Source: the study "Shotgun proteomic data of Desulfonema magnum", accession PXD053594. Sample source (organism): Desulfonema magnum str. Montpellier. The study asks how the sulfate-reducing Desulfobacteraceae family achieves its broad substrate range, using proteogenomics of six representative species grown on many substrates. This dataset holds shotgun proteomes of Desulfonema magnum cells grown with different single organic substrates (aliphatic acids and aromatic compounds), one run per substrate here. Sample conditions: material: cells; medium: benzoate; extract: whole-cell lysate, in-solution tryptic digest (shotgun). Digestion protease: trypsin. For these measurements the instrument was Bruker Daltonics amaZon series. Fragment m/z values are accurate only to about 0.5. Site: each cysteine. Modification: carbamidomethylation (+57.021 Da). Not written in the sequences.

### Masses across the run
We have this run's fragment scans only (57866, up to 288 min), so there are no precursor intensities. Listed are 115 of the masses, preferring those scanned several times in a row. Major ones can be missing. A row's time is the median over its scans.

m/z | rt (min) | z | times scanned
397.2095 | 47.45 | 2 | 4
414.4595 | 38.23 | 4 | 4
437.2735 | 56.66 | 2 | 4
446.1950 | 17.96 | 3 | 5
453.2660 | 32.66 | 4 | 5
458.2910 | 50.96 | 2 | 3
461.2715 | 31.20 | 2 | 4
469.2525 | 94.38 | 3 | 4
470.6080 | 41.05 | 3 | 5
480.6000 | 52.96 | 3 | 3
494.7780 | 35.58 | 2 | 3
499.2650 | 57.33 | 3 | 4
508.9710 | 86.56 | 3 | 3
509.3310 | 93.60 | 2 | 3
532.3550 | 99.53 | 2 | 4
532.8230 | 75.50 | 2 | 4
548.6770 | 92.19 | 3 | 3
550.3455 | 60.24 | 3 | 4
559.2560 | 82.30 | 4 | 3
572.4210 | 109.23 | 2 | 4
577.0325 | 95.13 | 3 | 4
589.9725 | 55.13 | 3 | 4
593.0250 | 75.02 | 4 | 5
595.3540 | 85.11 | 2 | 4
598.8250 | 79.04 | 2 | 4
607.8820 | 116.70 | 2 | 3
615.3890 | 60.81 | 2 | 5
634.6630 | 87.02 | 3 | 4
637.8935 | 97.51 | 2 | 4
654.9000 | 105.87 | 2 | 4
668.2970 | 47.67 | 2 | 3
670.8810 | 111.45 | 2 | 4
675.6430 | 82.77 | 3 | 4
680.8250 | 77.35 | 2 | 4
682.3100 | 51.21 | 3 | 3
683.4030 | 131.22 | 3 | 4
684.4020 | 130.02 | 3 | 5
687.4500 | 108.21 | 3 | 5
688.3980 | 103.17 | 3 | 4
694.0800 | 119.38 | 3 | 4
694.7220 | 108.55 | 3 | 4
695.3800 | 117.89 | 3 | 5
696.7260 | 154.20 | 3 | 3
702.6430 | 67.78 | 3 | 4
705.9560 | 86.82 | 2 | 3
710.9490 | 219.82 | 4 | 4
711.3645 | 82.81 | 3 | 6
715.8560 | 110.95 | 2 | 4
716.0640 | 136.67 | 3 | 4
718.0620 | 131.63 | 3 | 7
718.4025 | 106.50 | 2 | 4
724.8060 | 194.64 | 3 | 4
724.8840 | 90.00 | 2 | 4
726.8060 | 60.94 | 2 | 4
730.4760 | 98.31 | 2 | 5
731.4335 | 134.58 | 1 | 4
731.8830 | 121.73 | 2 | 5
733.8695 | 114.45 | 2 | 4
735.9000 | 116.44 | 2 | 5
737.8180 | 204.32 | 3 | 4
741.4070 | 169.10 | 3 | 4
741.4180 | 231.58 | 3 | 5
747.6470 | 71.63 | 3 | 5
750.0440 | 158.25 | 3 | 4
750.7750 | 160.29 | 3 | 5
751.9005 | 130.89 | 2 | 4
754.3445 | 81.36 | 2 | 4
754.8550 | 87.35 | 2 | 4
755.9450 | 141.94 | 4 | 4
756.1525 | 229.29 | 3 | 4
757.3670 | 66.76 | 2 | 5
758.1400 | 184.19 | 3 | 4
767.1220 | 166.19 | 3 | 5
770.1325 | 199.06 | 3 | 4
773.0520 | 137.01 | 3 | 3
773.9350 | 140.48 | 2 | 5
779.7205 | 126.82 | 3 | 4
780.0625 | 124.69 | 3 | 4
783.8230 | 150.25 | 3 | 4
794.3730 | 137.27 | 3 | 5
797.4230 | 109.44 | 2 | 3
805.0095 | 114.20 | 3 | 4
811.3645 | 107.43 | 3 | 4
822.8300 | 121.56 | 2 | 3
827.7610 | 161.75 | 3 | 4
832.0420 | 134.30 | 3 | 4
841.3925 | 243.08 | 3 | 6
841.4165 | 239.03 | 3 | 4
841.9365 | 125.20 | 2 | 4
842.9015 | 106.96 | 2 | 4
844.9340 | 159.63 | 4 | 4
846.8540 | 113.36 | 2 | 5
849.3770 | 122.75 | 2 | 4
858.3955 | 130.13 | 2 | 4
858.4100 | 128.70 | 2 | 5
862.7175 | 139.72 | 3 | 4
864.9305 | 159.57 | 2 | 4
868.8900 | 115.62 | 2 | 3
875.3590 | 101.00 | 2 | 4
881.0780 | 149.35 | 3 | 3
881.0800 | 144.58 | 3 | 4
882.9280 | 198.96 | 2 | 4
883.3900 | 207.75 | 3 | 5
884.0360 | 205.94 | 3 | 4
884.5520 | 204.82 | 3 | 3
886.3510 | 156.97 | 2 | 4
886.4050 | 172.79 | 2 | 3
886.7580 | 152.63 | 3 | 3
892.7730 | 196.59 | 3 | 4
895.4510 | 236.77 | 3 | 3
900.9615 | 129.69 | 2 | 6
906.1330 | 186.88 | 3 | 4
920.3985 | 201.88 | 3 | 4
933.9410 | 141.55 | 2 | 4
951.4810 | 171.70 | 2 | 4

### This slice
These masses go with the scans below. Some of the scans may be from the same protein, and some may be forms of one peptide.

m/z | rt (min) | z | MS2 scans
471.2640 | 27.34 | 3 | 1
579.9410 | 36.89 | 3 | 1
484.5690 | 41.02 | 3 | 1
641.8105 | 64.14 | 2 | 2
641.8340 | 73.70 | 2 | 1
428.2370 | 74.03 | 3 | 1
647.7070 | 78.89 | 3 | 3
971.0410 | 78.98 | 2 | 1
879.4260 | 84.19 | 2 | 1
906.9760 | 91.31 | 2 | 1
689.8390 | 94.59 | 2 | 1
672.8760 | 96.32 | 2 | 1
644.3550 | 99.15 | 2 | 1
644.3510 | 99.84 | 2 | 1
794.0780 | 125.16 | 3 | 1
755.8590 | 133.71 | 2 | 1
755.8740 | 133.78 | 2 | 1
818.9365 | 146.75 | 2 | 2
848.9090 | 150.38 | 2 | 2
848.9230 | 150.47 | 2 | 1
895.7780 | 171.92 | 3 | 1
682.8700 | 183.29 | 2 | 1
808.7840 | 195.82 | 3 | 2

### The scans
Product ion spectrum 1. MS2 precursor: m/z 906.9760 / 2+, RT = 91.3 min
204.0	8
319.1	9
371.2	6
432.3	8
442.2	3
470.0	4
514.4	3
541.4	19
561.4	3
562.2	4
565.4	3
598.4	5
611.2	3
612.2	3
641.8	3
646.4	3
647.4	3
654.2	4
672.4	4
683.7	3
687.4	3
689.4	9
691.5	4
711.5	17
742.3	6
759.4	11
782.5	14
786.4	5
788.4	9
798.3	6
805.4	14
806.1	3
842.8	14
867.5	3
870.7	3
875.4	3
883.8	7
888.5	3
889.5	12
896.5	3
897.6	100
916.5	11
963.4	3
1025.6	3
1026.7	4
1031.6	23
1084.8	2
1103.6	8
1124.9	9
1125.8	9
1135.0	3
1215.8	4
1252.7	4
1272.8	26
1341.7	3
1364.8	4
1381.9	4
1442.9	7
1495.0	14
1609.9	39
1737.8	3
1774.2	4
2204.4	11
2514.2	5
What each peak is:
204.0	y2+ +GK
319.1	y3+ +D
432.3	y4+ +I
561.4	y5+ +E
689.4	y6+ +Q
788.4	y7+ +V
916.5	y8+ +Q
1031.6	y9+ +D
1215.8	y11+ +LA
1272.8	y12+ +G
1442.9	y14+ +AV
786.4	y15++ +E
842.8	y16++ +I
371.2	b3+ +KIE
442.2	b4+ +A
541.4	b5+ +V
598.4	b6+ +G
711.5	b7+ +L
782.5	b8+ +A
897.6	b9+ +D
1025.6	b10+ +Q
1124.9	b11+ +V
1252.7	b12+ +Q
1381.9	b13+ +E
691.5	b13++
1495.0	b14+ +I
1609.9	b15+ +D
805.4	b15++
672.4	y6-NH3+
1364.8	b13-NH3+
Candidate: KIEAVGLADQVQEIDGK (prob. 99%)
From: Uncharacterized protein (dnm_066050, A0A975BS28)

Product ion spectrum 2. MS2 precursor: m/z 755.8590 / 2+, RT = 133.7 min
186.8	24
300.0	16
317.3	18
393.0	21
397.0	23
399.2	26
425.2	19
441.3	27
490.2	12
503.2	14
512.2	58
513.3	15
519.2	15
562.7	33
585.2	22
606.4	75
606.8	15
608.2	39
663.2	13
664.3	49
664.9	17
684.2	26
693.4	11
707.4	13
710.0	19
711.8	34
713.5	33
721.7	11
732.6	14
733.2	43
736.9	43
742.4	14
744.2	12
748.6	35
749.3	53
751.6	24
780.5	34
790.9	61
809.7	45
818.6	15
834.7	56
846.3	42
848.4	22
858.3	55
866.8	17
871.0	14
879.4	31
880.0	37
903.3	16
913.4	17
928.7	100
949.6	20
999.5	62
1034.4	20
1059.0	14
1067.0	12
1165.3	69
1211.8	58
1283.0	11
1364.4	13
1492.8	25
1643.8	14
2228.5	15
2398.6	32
What each peak is:
393.0	y3+ +VFK
684.2	y6+ +SGF
928.7	y8+ +PF
999.5	y9+ +A
1211.8	y11+ +PD
606.4	y11++
664.3	y12++ +D
300.0	b3+ +SPD
397.0	b4+ +P
512.2	b5+ +D
513.3	b5+ isotope
Candidate: SPDPDAPFSGFVFK (prob. 99%)
From: Elongation factor G (fusA2, A0A975GQC8)

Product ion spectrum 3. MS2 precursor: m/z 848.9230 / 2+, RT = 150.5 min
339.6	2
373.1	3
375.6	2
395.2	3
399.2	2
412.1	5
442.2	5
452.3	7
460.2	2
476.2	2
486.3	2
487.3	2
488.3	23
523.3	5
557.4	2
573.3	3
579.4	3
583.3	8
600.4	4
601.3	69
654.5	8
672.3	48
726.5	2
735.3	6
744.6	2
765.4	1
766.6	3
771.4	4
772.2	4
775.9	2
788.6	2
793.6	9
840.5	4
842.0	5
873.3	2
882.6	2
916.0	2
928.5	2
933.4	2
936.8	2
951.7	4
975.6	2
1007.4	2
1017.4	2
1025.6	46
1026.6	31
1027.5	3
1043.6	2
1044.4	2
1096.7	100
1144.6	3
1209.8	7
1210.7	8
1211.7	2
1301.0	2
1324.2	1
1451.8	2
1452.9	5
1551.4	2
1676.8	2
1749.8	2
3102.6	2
What each peak is:
579.4	y5+
765.4	y7+ +DA
928.5	y8+ +Y
1025.6	y9+ +P
1096.7	y10+ +A
1209.8	y11+ +I
488.3	b5+
601.3	b6+ +I
672.3	b7+ +A
1451.8	b14+
399.2	y4-NH3+
583.3	b6-H2O+
654.5	b7-H2O+
573.3	a6+
1026.6	y9+ isotope
Candidate: DMAGLIAPYDAYAVVK (prob. 99%)
From: Pyruvate carboxylase subunit B, PycB-like (dnm_059070, A0A975GQF6)

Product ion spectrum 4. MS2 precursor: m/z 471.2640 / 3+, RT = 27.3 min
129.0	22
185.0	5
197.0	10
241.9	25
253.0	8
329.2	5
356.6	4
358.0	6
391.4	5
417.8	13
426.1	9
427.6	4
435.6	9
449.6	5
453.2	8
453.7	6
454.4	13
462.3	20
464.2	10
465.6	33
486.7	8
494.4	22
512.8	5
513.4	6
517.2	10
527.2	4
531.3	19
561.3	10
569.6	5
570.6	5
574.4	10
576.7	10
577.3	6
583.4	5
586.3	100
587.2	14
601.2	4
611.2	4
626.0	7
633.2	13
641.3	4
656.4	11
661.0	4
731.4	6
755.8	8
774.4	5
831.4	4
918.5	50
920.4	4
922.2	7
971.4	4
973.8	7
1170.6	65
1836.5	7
What each peak is:
462.3	y4+
561.3	y5+ +V
918.5	y8+ +YGH
1170.6	y10+ +HD
586.3	y10++
241.9	b2+ +IK
494.4	b4+ +HD
329.2	b5++ +Y
358.0	b6++ +G
426.1	b7++ +H
633.2	b11++
129.0	y1-H2O+
576.7	y10-H2O++
517.2	y9++ or b9-H2O++
465.6	p-H2O+++
Candidate: IKHDYGHVTLTK (prob. 99%)
From: Carbon monoxide dehydrogenase (cooS, A0A975GQA3)

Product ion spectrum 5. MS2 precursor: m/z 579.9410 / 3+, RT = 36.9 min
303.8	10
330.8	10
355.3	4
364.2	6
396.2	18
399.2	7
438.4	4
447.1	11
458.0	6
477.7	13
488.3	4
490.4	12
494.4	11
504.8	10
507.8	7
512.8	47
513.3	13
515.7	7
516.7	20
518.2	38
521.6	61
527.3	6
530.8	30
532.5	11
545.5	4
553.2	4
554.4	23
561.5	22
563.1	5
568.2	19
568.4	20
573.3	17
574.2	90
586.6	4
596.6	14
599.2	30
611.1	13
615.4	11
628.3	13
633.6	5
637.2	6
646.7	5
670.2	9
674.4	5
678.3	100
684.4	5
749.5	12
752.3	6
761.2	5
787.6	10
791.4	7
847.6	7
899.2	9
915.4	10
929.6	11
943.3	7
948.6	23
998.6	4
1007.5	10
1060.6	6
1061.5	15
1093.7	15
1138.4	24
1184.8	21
What each peak is:
447.1	y4+
518.2	y5+ +A
678.3	y6+ +C
791.4	y7+ +L
396.2	y7++
1007.5	y9+ +DT
532.5	y10++ +G
633.6	y12++ +TT
684.4	y13++ +T
573.3	b5+
674.4	b6+ +T
1060.6	b10+
530.8	b10++
611.1	b11++ +C
787.6	b15-H2O++
574.2	p-H2O+++
Candidate: LKETTTGDTLCADNAK (prob. 99%)
From: Elongation factor G (fusA2, A0A975GQC8)

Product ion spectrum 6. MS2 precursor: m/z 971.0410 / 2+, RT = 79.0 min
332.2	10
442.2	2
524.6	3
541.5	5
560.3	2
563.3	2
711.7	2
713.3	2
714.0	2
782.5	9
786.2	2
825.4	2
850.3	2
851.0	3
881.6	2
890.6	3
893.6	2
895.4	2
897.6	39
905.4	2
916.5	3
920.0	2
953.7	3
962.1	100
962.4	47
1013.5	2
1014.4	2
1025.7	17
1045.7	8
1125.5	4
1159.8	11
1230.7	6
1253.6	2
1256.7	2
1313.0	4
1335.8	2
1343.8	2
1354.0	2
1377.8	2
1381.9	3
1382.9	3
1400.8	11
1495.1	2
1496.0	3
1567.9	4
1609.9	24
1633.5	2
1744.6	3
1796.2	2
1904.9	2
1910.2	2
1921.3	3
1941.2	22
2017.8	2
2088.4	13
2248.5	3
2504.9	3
Compared with scan 1, the neutral mass is about 128.13 Da heavier. Recurring here: that scan's b5+, b7+, b8+, b9+, b10+, b13+, b14+ and b15+. Moved by the same mass: scan 1's y2+ to 332.2 (y3+ here), y4+ to 560.3 (y5+ here), y7+ to 916.5 (y8+ here), y9+ to 1159.8 (y10+ here), y11+ to 1343.8 (y12+ here).
What each peak is:
332.2	y3+ +GKK
560.3	y5+ +ID
916.5	y8+ +VQE
1159.8	y10+ +DQ
1230.7	y11+ +A
1343.8	y12+ +L
1400.8	y13+ +G
442.2	b4+
541.5	b5+ +V
711.7	b7+ +GL
782.5	b8+ +A
897.6	b9+ +D
1025.7	b10+ +Q
1381.9	b13+ +VQE
1495.1	b14+ +I
1609.9	b15+ +D
524.6	b5-NH3+
1354.0	a13+
962.1	p-H2O++
1496.0	b14+ isotope
Candidate: KIEAVGLADQVQEIDGKK (prob. 99%)
From: Uncharacterized protein (dnm_066050, A0A975BS28)

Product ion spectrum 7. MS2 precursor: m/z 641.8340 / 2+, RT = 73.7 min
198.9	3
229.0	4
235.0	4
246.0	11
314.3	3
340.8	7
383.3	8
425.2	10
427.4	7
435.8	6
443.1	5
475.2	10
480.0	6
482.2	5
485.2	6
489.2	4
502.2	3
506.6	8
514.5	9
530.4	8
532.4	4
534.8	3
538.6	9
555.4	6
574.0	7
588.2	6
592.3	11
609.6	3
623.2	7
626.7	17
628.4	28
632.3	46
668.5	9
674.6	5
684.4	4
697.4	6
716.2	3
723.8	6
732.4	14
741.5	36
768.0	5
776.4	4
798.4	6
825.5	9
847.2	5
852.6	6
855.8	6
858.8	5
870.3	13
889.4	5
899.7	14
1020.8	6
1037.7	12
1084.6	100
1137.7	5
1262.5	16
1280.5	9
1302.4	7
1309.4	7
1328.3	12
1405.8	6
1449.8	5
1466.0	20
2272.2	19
What each peak is:
246.0	y2+ +VK
383.3	y3+ +H
514.5	y4+ +M
628.4	y5+ +N
741.5	y6+ +L
870.3	y7+ +E
435.8	y7++
485.2	y8++ +V
1084.6	y9+ +D
592.3	y10++ +V
314.3	b3+ +VVD
1037.7	b9+
852.6	y7-H2O+
Candidate: VVDVELNMHVK (prob. 99%)
From: Electron transfer flavoprotein, subunit beta (BamO, A0A975GRI1)

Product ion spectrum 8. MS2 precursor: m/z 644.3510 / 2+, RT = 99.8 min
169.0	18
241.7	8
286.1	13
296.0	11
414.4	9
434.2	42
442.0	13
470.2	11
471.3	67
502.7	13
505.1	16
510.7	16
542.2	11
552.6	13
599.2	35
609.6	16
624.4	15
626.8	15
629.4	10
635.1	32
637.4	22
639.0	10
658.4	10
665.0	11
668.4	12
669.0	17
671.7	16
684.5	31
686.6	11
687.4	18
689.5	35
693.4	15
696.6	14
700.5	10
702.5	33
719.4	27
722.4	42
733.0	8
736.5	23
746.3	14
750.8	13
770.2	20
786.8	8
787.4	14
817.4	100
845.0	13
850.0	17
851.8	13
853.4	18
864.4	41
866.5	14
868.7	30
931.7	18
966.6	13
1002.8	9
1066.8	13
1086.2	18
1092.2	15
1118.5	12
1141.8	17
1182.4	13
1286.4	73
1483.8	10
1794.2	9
What each peak is:
414.4	y4+
471.3	y5+ +G
542.2	y6+ +A
689.5	y7+ +F
931.7	y9+ +IE
1002.8	y10+ +A
286.1	b3+ +VAD
470.2	b5+ +AI
599.2	b6+ +E
746.3	b7+ +F
817.4	b8+ +A
1141.8	b12+
635.1	p-H2O++
Candidate: VADAIEFAGPGLK (prob. 99%)
From: Carbon monoxide dehydrogenase (cooS, A0A975GQA3)

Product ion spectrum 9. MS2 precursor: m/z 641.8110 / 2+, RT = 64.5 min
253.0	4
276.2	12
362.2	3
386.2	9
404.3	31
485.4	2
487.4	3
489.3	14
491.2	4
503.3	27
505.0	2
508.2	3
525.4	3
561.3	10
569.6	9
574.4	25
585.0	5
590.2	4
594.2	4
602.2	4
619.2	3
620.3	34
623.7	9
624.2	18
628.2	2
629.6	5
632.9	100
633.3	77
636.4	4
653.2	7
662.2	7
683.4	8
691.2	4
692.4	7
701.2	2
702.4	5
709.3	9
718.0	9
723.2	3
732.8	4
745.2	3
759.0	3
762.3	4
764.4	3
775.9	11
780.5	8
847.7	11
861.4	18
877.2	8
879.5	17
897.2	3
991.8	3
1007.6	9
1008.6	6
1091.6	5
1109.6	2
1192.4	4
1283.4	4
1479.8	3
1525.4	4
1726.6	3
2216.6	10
What each peak is:
276.2	y2+ +TR
404.3	y3+ +Q
503.3	y4+ +V
574.4	y5+ +A
991.8	y9+
569.6	y10++ +F
709.3	b7+
780.5	b8+ +A
879.5	b9+ +V
1007.6	b10+ +Q
386.2	y3-H2O+
485.4	y4-H2O+
487.4	y9-H2O++
489.3	b5-H2O+
620.3	b6-H2O+
691.2	b7-H2O+
692.4	b7-NH3+
762.3	b8-H2O+
861.4	b9-H2O+
1091.6	b11-NH3+
561.3	y10-H2O++ or y10-NH3++
632.9	p-H2O++
1008.6	b10+ isotope
Candidate: GSFNTMAAVQTR (prob. 99%)
From: Uncharacterized protein (dnm_047590, A0A975BNW1)

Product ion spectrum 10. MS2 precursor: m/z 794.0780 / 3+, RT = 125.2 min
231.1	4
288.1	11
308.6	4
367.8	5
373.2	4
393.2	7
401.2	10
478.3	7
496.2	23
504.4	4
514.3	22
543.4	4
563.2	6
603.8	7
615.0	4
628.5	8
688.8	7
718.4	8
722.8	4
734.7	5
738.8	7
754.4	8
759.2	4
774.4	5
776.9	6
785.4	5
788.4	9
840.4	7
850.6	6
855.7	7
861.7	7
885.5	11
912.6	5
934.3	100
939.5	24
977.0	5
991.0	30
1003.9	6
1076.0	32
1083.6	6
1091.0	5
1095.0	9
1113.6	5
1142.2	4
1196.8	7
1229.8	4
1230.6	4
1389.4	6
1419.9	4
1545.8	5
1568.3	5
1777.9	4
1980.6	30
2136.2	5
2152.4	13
What each peak is:
504.4	y4+
885.5	y16++
934.3	y17++ +P
1076.0	y20++ +GII
231.1	b2+ +TE
288.1	b3+ +G
401.2	b4+ +I
514.3	b5+ +I
722.8	b14++
1777.9	b17+ +AYV
496.2	b5-H2O+
373.2	a4+
1095.0	b21-NH3++ or b21-H2O++
788.4	p-H2O+++
Candidate: TEGIIPAPETNHALAYVVEEAR (prob. 90%)
From: Tryptophan synthase beta chain (trpB2, A0A975BJW1)

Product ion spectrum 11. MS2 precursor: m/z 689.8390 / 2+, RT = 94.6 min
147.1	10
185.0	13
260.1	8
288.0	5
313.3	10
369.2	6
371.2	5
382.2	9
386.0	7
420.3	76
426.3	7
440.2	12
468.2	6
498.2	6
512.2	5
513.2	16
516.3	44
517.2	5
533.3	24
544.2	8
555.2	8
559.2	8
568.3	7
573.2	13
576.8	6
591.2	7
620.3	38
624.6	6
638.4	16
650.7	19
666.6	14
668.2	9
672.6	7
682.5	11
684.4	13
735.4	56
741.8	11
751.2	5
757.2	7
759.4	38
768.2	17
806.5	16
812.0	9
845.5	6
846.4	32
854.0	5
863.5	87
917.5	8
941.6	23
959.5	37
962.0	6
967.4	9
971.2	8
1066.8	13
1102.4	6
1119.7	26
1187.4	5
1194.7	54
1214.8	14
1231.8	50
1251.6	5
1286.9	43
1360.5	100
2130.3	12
What each peak is:
147.1	y1+ +K
260.1	y2+ +I
420.3	y3+ +C
533.3	y4+ +I
620.3	y5+ +S
735.4	y6+ +D
806.5	y7+ +A
863.5	y8+ +G
1194.7	y11+ +EAM
185.0	b2+ +AL
516.3	b5+ +EAM
573.2	b6+ +G
759.4	b8+ +AD
846.4	b9+ +S
959.5	b10+ +I
1119.7	b11+ +C
845.5	y8-H2O+
555.2	b6-H2O+
941.6	b10-H2O+
1102.4	b11-NH3+
517.2	b5+ isotope
Candidate: ALEAMGADSICIK (prob. 99%)
From: Pyruvate carboxylase subunit B, PycB-like (dnm_059070, A0A975GQF6)

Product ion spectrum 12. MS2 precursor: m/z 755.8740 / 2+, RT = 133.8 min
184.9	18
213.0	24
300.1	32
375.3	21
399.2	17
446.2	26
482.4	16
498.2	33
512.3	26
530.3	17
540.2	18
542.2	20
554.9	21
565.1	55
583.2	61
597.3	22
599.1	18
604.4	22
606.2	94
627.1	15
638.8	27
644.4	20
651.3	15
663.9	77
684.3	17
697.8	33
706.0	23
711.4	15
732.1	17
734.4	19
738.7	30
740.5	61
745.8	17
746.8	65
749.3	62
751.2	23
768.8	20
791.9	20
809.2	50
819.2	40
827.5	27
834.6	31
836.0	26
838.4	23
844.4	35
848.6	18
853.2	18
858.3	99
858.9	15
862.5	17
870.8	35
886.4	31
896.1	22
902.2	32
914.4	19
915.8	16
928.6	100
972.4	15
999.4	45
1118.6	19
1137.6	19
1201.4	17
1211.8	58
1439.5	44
The same precursor as scan 2 and at about the same time. Recurring here: that scan's b3+, b5+, y6+, y8+, y9+, y11+, y11++ and y12++.
What each peak is:
540.2	y4+
597.3	y5+ +G
684.3	y6+ +S
928.6	y8+ +PF
999.4	y9+ +A
1211.8	y11+ +PD
606.2	y11++
663.9	y12++ +D
184.9	b2+ +SP
300.1	b3+ +D
512.3	b5+ +PD
583.2	b6+ +A
827.5	b8+ +PF
914.4	b9+ +S
1118.6	b11+ +GF
375.3	y3-H2O+
565.1	b6-H2O+
746.8	p-H2O++
Candidate: SPDPDAPFSGFVFK (prob. 99%)
From: Elongation factor G (fusA2, A0A975GQC8)

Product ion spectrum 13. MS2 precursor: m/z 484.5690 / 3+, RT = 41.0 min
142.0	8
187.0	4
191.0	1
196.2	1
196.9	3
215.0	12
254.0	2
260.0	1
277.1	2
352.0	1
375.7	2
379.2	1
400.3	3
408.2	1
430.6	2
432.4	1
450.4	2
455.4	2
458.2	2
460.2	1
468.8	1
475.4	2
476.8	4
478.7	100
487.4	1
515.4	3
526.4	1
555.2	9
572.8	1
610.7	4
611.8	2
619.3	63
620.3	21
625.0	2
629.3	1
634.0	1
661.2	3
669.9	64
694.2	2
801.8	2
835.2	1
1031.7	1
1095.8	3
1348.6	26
What each peak is:
400.3	y3+ +RPK
515.4	y4+ +D
555.2	y9++
619.3	y10++ +E
669.9	y11++ +T
215.0	b2+ +IT
187.0	a2+
478.7	p-H2O+++
Candidate: ITEMNYANDRPK (prob. 99%)
From: Pyruvate carboxylase subunit B, PycB-like (dnm_059070, A0A975GQF6)

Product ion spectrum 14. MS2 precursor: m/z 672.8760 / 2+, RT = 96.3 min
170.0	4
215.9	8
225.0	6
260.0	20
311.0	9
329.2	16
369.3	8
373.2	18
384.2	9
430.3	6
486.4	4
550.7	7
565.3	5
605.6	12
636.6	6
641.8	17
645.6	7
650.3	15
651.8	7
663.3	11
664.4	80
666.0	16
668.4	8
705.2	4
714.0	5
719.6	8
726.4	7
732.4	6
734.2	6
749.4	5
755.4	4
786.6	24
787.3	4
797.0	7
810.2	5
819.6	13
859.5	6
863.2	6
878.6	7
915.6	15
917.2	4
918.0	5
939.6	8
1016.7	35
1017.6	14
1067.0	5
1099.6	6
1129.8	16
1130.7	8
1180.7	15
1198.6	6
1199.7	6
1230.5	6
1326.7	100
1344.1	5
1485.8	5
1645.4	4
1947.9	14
What each peak is:
260.0	y2+ +LK
373.2	y3+ +L
486.4	y4+ +L
786.6	y7+ +DGQ
915.6	y8+ +E
1016.7	y9+ +T
1129.8	y10+ +I
565.3	y10++
215.9	b2+ +NT
329.2	b3+ +I
430.3	b4+ +T
859.5	b8+
1198.6	b11+ +LLL
311.0	b3-H2O+
1180.7	b11-H2O+
1017.6	y9+ isotope
1130.7	y10+ isotope
Candidate: NTITEDGQLLLK (prob. 99%)
From: Carbon monoxide dehydrogenase (cooS, A0A975GQA3)

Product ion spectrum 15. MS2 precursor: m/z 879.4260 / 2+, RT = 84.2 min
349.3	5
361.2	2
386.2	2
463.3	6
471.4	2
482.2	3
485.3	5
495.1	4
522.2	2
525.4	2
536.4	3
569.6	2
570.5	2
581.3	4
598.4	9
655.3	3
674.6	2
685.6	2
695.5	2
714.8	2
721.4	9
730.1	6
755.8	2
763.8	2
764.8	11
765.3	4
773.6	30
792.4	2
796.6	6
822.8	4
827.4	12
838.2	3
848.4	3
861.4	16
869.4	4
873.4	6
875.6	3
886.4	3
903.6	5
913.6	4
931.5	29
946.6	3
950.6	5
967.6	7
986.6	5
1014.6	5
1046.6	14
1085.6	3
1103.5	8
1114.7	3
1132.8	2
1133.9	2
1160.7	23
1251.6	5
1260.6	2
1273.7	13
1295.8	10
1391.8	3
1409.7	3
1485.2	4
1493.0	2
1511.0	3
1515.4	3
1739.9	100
What each peak is:
349.3	y3+ +TTK
463.3	y4+ +N
931.5	y8+
1046.6	y9+ +D
1103.5	y10+ +G
1160.7	y11+ +G
1273.7	y12+ +L
730.1	y14++ +GQ
485.3	b5+
598.4	b6+ +L
655.3	b7+ +G
827.4	b9+ +GD
1295.8	b13+
1409.7	b14+ +N
913.6	y8-H2O+
1085.6	y10-H2O+
695.5	b8-NH3+
967.6	b11-H2O+
1114.7	b12-H2O+
1391.8	b14-H2O+
570.5	a6+
764.8	y15-H2O++ or y15-NH3++
773.6	y6+ or y15++
Candidate: IVSGQLGGDGTFYNTTK (prob. 99%)
From: Elongation factor G (fusA2, A0A975GQC8)

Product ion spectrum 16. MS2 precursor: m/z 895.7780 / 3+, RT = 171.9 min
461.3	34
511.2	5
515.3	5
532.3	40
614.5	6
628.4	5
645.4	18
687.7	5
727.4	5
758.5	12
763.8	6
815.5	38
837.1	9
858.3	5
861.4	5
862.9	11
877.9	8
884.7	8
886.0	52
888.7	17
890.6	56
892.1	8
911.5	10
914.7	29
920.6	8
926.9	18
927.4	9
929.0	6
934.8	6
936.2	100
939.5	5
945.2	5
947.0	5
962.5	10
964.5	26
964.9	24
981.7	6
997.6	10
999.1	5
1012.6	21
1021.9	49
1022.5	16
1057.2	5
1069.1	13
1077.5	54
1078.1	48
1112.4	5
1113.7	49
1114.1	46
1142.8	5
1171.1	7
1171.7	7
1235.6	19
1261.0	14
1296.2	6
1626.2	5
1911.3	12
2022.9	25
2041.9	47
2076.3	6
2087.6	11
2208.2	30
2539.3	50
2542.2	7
What each peak is:
461.3	y4+
532.3	y5+ +A
645.4	y6+ +L
758.5	y7+ +L
815.5	y8+ +G
914.7	y9+ +V
862.9	y17++
962.5	b9+
837.1	b16++
886.0	b17++ +V
936.2	b18++ +V
964.5	b19++ +G
1077.5	b21++ +LL
2539.3	b25+
515.3	y5-NH3+
628.4	y6-NH3+
939.5	y19-H2O++
1112.4	b11-H2O+
763.8	b15-H2O++
926.9	b18-H2O++
1261.0	b25-H2O++
877.9	b17-NH3++ or b17-H2O++
911.5	y18-NH3++ or y18-H2O++
Candidate: EAGQKFEGDPAEITAQVVGLLANEAK (prob. 90%)
From: Electron transfer flavoprotein, subunit beta (BamO, A0A975GRI1)

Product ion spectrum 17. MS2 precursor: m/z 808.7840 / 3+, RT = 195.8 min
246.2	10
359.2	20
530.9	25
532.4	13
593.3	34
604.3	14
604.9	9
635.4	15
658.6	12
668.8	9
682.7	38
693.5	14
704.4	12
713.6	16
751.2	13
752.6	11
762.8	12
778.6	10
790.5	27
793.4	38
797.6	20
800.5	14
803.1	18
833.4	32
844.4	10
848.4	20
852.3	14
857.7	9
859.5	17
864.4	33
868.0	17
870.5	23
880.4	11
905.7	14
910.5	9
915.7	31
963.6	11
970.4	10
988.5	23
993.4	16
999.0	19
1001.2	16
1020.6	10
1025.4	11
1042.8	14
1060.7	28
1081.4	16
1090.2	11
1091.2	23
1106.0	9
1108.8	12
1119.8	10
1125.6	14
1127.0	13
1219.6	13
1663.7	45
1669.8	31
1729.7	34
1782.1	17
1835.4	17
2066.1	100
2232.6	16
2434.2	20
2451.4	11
What each peak is:
246.2	y2+ +AR
359.2	y3+ +I
593.3	y5+ +YA
793.4	y7+ +VT
864.4	y8+ +A
963.6	y9+ +V
1060.7	y10+ +P
530.9	y10++
604.3	y11++ +F
1782.1	y16+
1106.0	y20++
682.7	b12++
2066.1	b19+
1090.2	b20++ +I
1125.6	b21++ +A
803.1	p-H2O+++
Candidate: TLEEIGYNVVVFPVAVTYAIAR (prob. 99%)
From: 2-methylisocitrate lyase (dnm_064600, A0A975BSH6)

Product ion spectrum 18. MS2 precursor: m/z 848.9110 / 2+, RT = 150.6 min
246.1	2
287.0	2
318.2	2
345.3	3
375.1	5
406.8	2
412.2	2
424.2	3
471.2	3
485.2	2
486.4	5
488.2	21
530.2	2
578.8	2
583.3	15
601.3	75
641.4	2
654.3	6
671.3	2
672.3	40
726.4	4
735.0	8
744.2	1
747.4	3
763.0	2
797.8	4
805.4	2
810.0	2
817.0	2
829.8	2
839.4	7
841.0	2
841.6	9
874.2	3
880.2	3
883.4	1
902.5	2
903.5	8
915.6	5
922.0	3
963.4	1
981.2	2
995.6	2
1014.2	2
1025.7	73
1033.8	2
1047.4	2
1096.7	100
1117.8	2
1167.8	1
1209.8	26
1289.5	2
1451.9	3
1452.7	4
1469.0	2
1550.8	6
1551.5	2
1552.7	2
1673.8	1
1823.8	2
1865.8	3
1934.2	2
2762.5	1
Same precursor as scan 3 and at about the same time. The peaks in common include scan 3's b5+, b6+, b7+, b14+, y9+, y10+ and y11+.
What each peak is:
246.1	y2+ +VK
345.3	y3+ +V
1025.7	y9+
1096.7	y10+ +A
1209.8	y11+ +I
318.2	b3+ +DMA
375.1	b4+ +G
488.2	b5+ +L
601.3	b6+ +I
672.3	b7+ +A
1047.4	b10+ +PYD
1451.9	b14+
1550.8	b15+ +V
747.4	y7-H2O+
471.2	b5-NH3+
583.3	b6-H2O+
654.3	b7-H2O+
915.6	b9-NH3+
Candidate: DMAGLIAPYDAYAVVK (prob. 99%)
From: Pyruvate carboxylase subunit B, PycB-like (dnm_059070, A0A975GQF6)

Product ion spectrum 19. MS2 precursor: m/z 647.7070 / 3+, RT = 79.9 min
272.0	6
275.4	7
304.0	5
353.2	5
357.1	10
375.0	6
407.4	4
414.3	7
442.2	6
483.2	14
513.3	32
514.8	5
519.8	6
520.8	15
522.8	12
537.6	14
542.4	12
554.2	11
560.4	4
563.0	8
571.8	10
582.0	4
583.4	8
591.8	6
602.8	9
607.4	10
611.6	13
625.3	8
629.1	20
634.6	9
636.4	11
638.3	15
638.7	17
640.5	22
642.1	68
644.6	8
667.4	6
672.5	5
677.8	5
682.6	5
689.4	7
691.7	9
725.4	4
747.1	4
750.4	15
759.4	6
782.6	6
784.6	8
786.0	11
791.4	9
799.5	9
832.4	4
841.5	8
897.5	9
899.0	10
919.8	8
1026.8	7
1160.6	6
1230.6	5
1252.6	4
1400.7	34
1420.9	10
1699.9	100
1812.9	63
The same neutral mass as scan 6, in a different charge state. The peaks in common include that scan's b4+, b8+, b9+, y5+, y11+ and y13+.
What each peak is:
275.4	y2+ +KK
560.4	y5+ +IDG
689.4	y6+ +E
522.8	y9++ +QVQ
1230.6	y11+ +AD
1400.7	y13+ +GL
750.4	y14++ +V
786.0	y15++ +A
1699.9	y16+ +E
1812.9	y17+ +I
442.2	b4+
782.6	b8+
897.5	b9+ +D
513.3	b10++ +Q
563.0	b11++ +V
1252.6	b12+ +Q
542.4	y5-H2O+
799.5	y7-H2O+
841.5	y16-H2O++
353.2	b3-H2O+
682.6	b13-H2O++
414.3	a4+
554.2	b11-H2O++ or b11-NH3++
691.7	b13++ or y13-H2O++
Candidate: KIEAVGLADQVQEIDGKK (prob. 99%)
From: Uncharacterized protein (dnm_066050, A0A975BS28)

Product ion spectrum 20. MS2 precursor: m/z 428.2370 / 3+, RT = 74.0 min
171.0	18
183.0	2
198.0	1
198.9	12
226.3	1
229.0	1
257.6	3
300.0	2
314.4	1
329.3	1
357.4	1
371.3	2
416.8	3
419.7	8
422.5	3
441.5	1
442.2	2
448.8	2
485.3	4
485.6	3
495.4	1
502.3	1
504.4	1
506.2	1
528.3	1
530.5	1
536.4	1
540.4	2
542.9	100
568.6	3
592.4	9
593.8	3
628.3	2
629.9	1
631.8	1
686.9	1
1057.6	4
What each peak is:
257.6	y4++
485.3	y8++
542.9	y9++ +D
592.4	y10++ +V
198.9	b2+ +VV
568.6	b10++
171.0	a2+
422.5	p-H2O+++
Candidate: VVDVELNMHVK (prob. 99%)
From: Electron transfer flavoprotein, subunit beta (BamO, A0A975GRI1)

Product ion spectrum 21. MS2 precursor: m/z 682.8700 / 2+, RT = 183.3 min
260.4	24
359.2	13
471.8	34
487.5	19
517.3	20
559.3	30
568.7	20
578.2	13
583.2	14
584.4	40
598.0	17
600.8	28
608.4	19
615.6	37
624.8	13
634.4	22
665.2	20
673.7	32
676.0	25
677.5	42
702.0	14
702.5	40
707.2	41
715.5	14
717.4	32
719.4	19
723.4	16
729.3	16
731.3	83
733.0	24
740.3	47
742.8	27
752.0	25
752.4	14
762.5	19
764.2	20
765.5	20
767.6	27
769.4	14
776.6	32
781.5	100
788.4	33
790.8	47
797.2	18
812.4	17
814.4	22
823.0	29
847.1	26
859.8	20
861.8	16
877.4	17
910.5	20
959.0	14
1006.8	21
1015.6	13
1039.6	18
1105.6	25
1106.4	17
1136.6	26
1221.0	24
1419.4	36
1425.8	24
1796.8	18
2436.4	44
What each peak is:
260.4	y2+ +LK
359.2	y3+ +V
487.5	y4+ +Q
634.4	y5+ +F
781.5	y6+ +F
910.5	y7+ +E
1039.6	y8+ +E
584.4	b5+
731.3	b6+ +F
1105.6	b9+ +FQV
673.7	p-H2O++
1106.4	b9+ isotope
Candidate: [Gln->pyro-Glu]-QLTEEFFQVLK (prob. 99%)
From: Uncharacterized protein (dnm_033290, A0A975GN19)

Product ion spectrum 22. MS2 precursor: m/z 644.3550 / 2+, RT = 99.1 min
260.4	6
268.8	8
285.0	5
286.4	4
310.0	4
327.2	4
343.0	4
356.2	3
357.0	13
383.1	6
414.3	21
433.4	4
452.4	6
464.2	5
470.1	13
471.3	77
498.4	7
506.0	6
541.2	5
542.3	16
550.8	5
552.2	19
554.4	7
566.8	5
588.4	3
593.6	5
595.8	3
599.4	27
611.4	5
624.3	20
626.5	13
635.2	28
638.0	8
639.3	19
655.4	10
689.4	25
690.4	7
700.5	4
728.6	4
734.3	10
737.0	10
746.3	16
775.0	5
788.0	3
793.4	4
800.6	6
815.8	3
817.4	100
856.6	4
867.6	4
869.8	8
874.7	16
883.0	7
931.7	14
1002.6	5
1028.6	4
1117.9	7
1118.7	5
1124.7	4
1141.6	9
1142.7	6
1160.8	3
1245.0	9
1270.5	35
The same precursor as scan 8. Recurring here: scan 8's b8+, b12+, y4+, y5+, y6+, y7+, y9+ and y10+.
What each peak is:
260.4	y2+ +LK
414.3	y4+ +PG
471.3	y5+ +G
542.3	y6+ +A
689.4	y7+ +F
931.7	y9+ +IE
1002.6	y10+ +A
357.0	b4+
470.1	b5+ +I
599.4	b6+ +E
746.3	b7+ +F
817.4	b8+ +A
874.7	b9+ +G
1028.6	b11+ +PG
1141.6	b12+ +L
452.4	b5-H2O+
635.2	p-H2O++
690.4	y7+ isotope
1142.7	b12+ isotope
Candidate: VADAIEFAGPGLK (prob. 99%)
From: Carbon monoxide dehydrogenase (cooS, A0A975GQA3)

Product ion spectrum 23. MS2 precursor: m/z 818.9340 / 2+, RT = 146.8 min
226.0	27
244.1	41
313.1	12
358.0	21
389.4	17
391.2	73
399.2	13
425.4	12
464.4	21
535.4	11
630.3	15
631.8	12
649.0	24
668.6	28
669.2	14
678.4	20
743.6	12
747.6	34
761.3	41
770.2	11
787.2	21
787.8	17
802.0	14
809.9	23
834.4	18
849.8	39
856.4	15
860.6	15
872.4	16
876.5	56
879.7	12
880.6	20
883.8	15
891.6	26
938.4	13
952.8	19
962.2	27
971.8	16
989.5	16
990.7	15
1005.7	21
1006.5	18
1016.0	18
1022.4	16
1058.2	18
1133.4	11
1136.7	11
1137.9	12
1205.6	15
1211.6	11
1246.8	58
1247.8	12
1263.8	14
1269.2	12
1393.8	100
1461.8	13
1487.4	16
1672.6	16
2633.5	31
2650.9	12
What each peak is:
244.1	y2+ +PK
391.2	y3+ +F
747.6	y6+ +DQL
876.5	y7+ +E
989.5	y8+ +I
1136.7	y9+ +F
313.1	b4+
761.3	b8+
1005.7	b10+ +ED
1133.4	b11+ +Q
1246.8	b12+ +L
1393.8	b13+ +F
630.3	b7-H2O+
743.6	b8-H2O+
872.4	b9-H2O+
809.9	p-H2O++
1247.8	b12+ isotope
Candidate: IGAAGMFIEDQLFPK (prob. 99%)
From: 2-methylisocitrate lyase (dnm_064600, A0A975BSH6)

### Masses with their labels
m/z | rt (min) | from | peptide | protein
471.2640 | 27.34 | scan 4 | IKHDYGHVTLTK | cooS
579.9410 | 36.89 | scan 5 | LKETTTGDTLCADNAK | fusA2
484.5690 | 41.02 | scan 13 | ITEMNYANDRPK | Pyruvate carboxylase subunit B, PycB-like (A0A975GQF6)
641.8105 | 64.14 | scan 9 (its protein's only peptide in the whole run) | GSFNTMAAVQTR | Uncharacterized protein (A0A975BNW1) (rests on one peptide)
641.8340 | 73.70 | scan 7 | VVDVELNMHVK | BamO
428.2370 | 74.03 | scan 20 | VVDVELNMHVK | BamO
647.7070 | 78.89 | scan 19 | KIEAVGLADQVQEIDGKK | Uncharacterized protein (A0A975BS28)
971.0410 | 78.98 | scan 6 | KIEAVGLADQVQEIDGKK | Uncharacterized protein (A0A975BS28)
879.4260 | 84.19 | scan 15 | IVSGQLGGDGTFYNTTK | fusA2
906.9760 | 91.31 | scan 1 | KIEAVGLADQVQEIDGK | Uncharacterized protein (A0A975BS28)
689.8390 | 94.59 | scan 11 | ALEAMGADSICIK | Pyruvate carboxylase subunit B, PycB-like (A0A975GQF6)
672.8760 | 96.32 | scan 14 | NTITEDGQLLLK | cooS
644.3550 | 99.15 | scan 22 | VADAIEFAGPGLK | cooS
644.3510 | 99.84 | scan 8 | VADAIEFAGPGLK | cooS
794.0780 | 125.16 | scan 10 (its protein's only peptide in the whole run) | TEGIIPAPETNHALAYVVEEAR | trpB2 (rests on one peptide)
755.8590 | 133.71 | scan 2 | SPDPDAPFSGFVFK | fusA2
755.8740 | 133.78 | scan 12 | SPDPDAPFSGFVFK | fusA2
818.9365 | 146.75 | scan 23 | IGAAGMFIEDQLFPK | 2-methylisocitrate lyase (A0A975BSH6)
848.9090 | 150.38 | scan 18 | DMAGLIAPYDAYAVVK | Pyruvate carboxylase subunit B, PycB-like (A0A975GQF6)
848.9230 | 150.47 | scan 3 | DMAGLIAPYDAYAVVK | Pyruvate carboxylase subunit B, PycB-like (A0A975GQF6)
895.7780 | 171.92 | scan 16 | EAGQKFEGDPAEITAQVVGLLANEAK | BamO
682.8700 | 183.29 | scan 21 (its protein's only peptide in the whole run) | [Gln->pyro-Glu]-QLTEEFFQVLK | Uncharacterized protein (A0A975GN19) (rests on one peptide)
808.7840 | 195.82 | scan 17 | TLEEIGYNVVVFPVAVTYAIAR | 2-methylisocitrate lyase (A0A975BSH6)

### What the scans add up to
- Scans 1, 6 and 19: 2 peptides of Uncharacterized protein (dnm_066050, A0A975BS28). These scans cover residues 17-34 of its 110 residues.
- Scans 2, 5, 12 and 15: 3 peptides of Elongation factor G (fusA2, A0A975GQC8). These scans cover residues 298-311, 326-342 and 376-391 of its 690 residues.
- Scans 3, 11, 13 and 18: 3 peptides of Pyruvate carboxylase subunit B, PycB-like (dnm_059070, A0A975GQF6). These scans cover residues 9-20 and 189-217 of its 689 residues.
- Scans 4, 8, 14 and 22: 3 peptides of Carbon monoxide dehydrogenase (cooS, A0A975GQA3). These scans cover residues 8-19, 447-458 and 484-496 of its 626 residues.
- Scans 7, 16 and 20: 2 peptides of Electron transfer flavoprotein, subunit beta (BamO, A0A975GRI1). These scans cover residues 10-20 and 233-258 of its 260 residues.
- Scans 17 and 23: 2 peptides of 2-methylisocitrate lyase (dnm_064600, A0A975BSH6). These scans cover residues 103-117 and 220-241 of its 287 residues.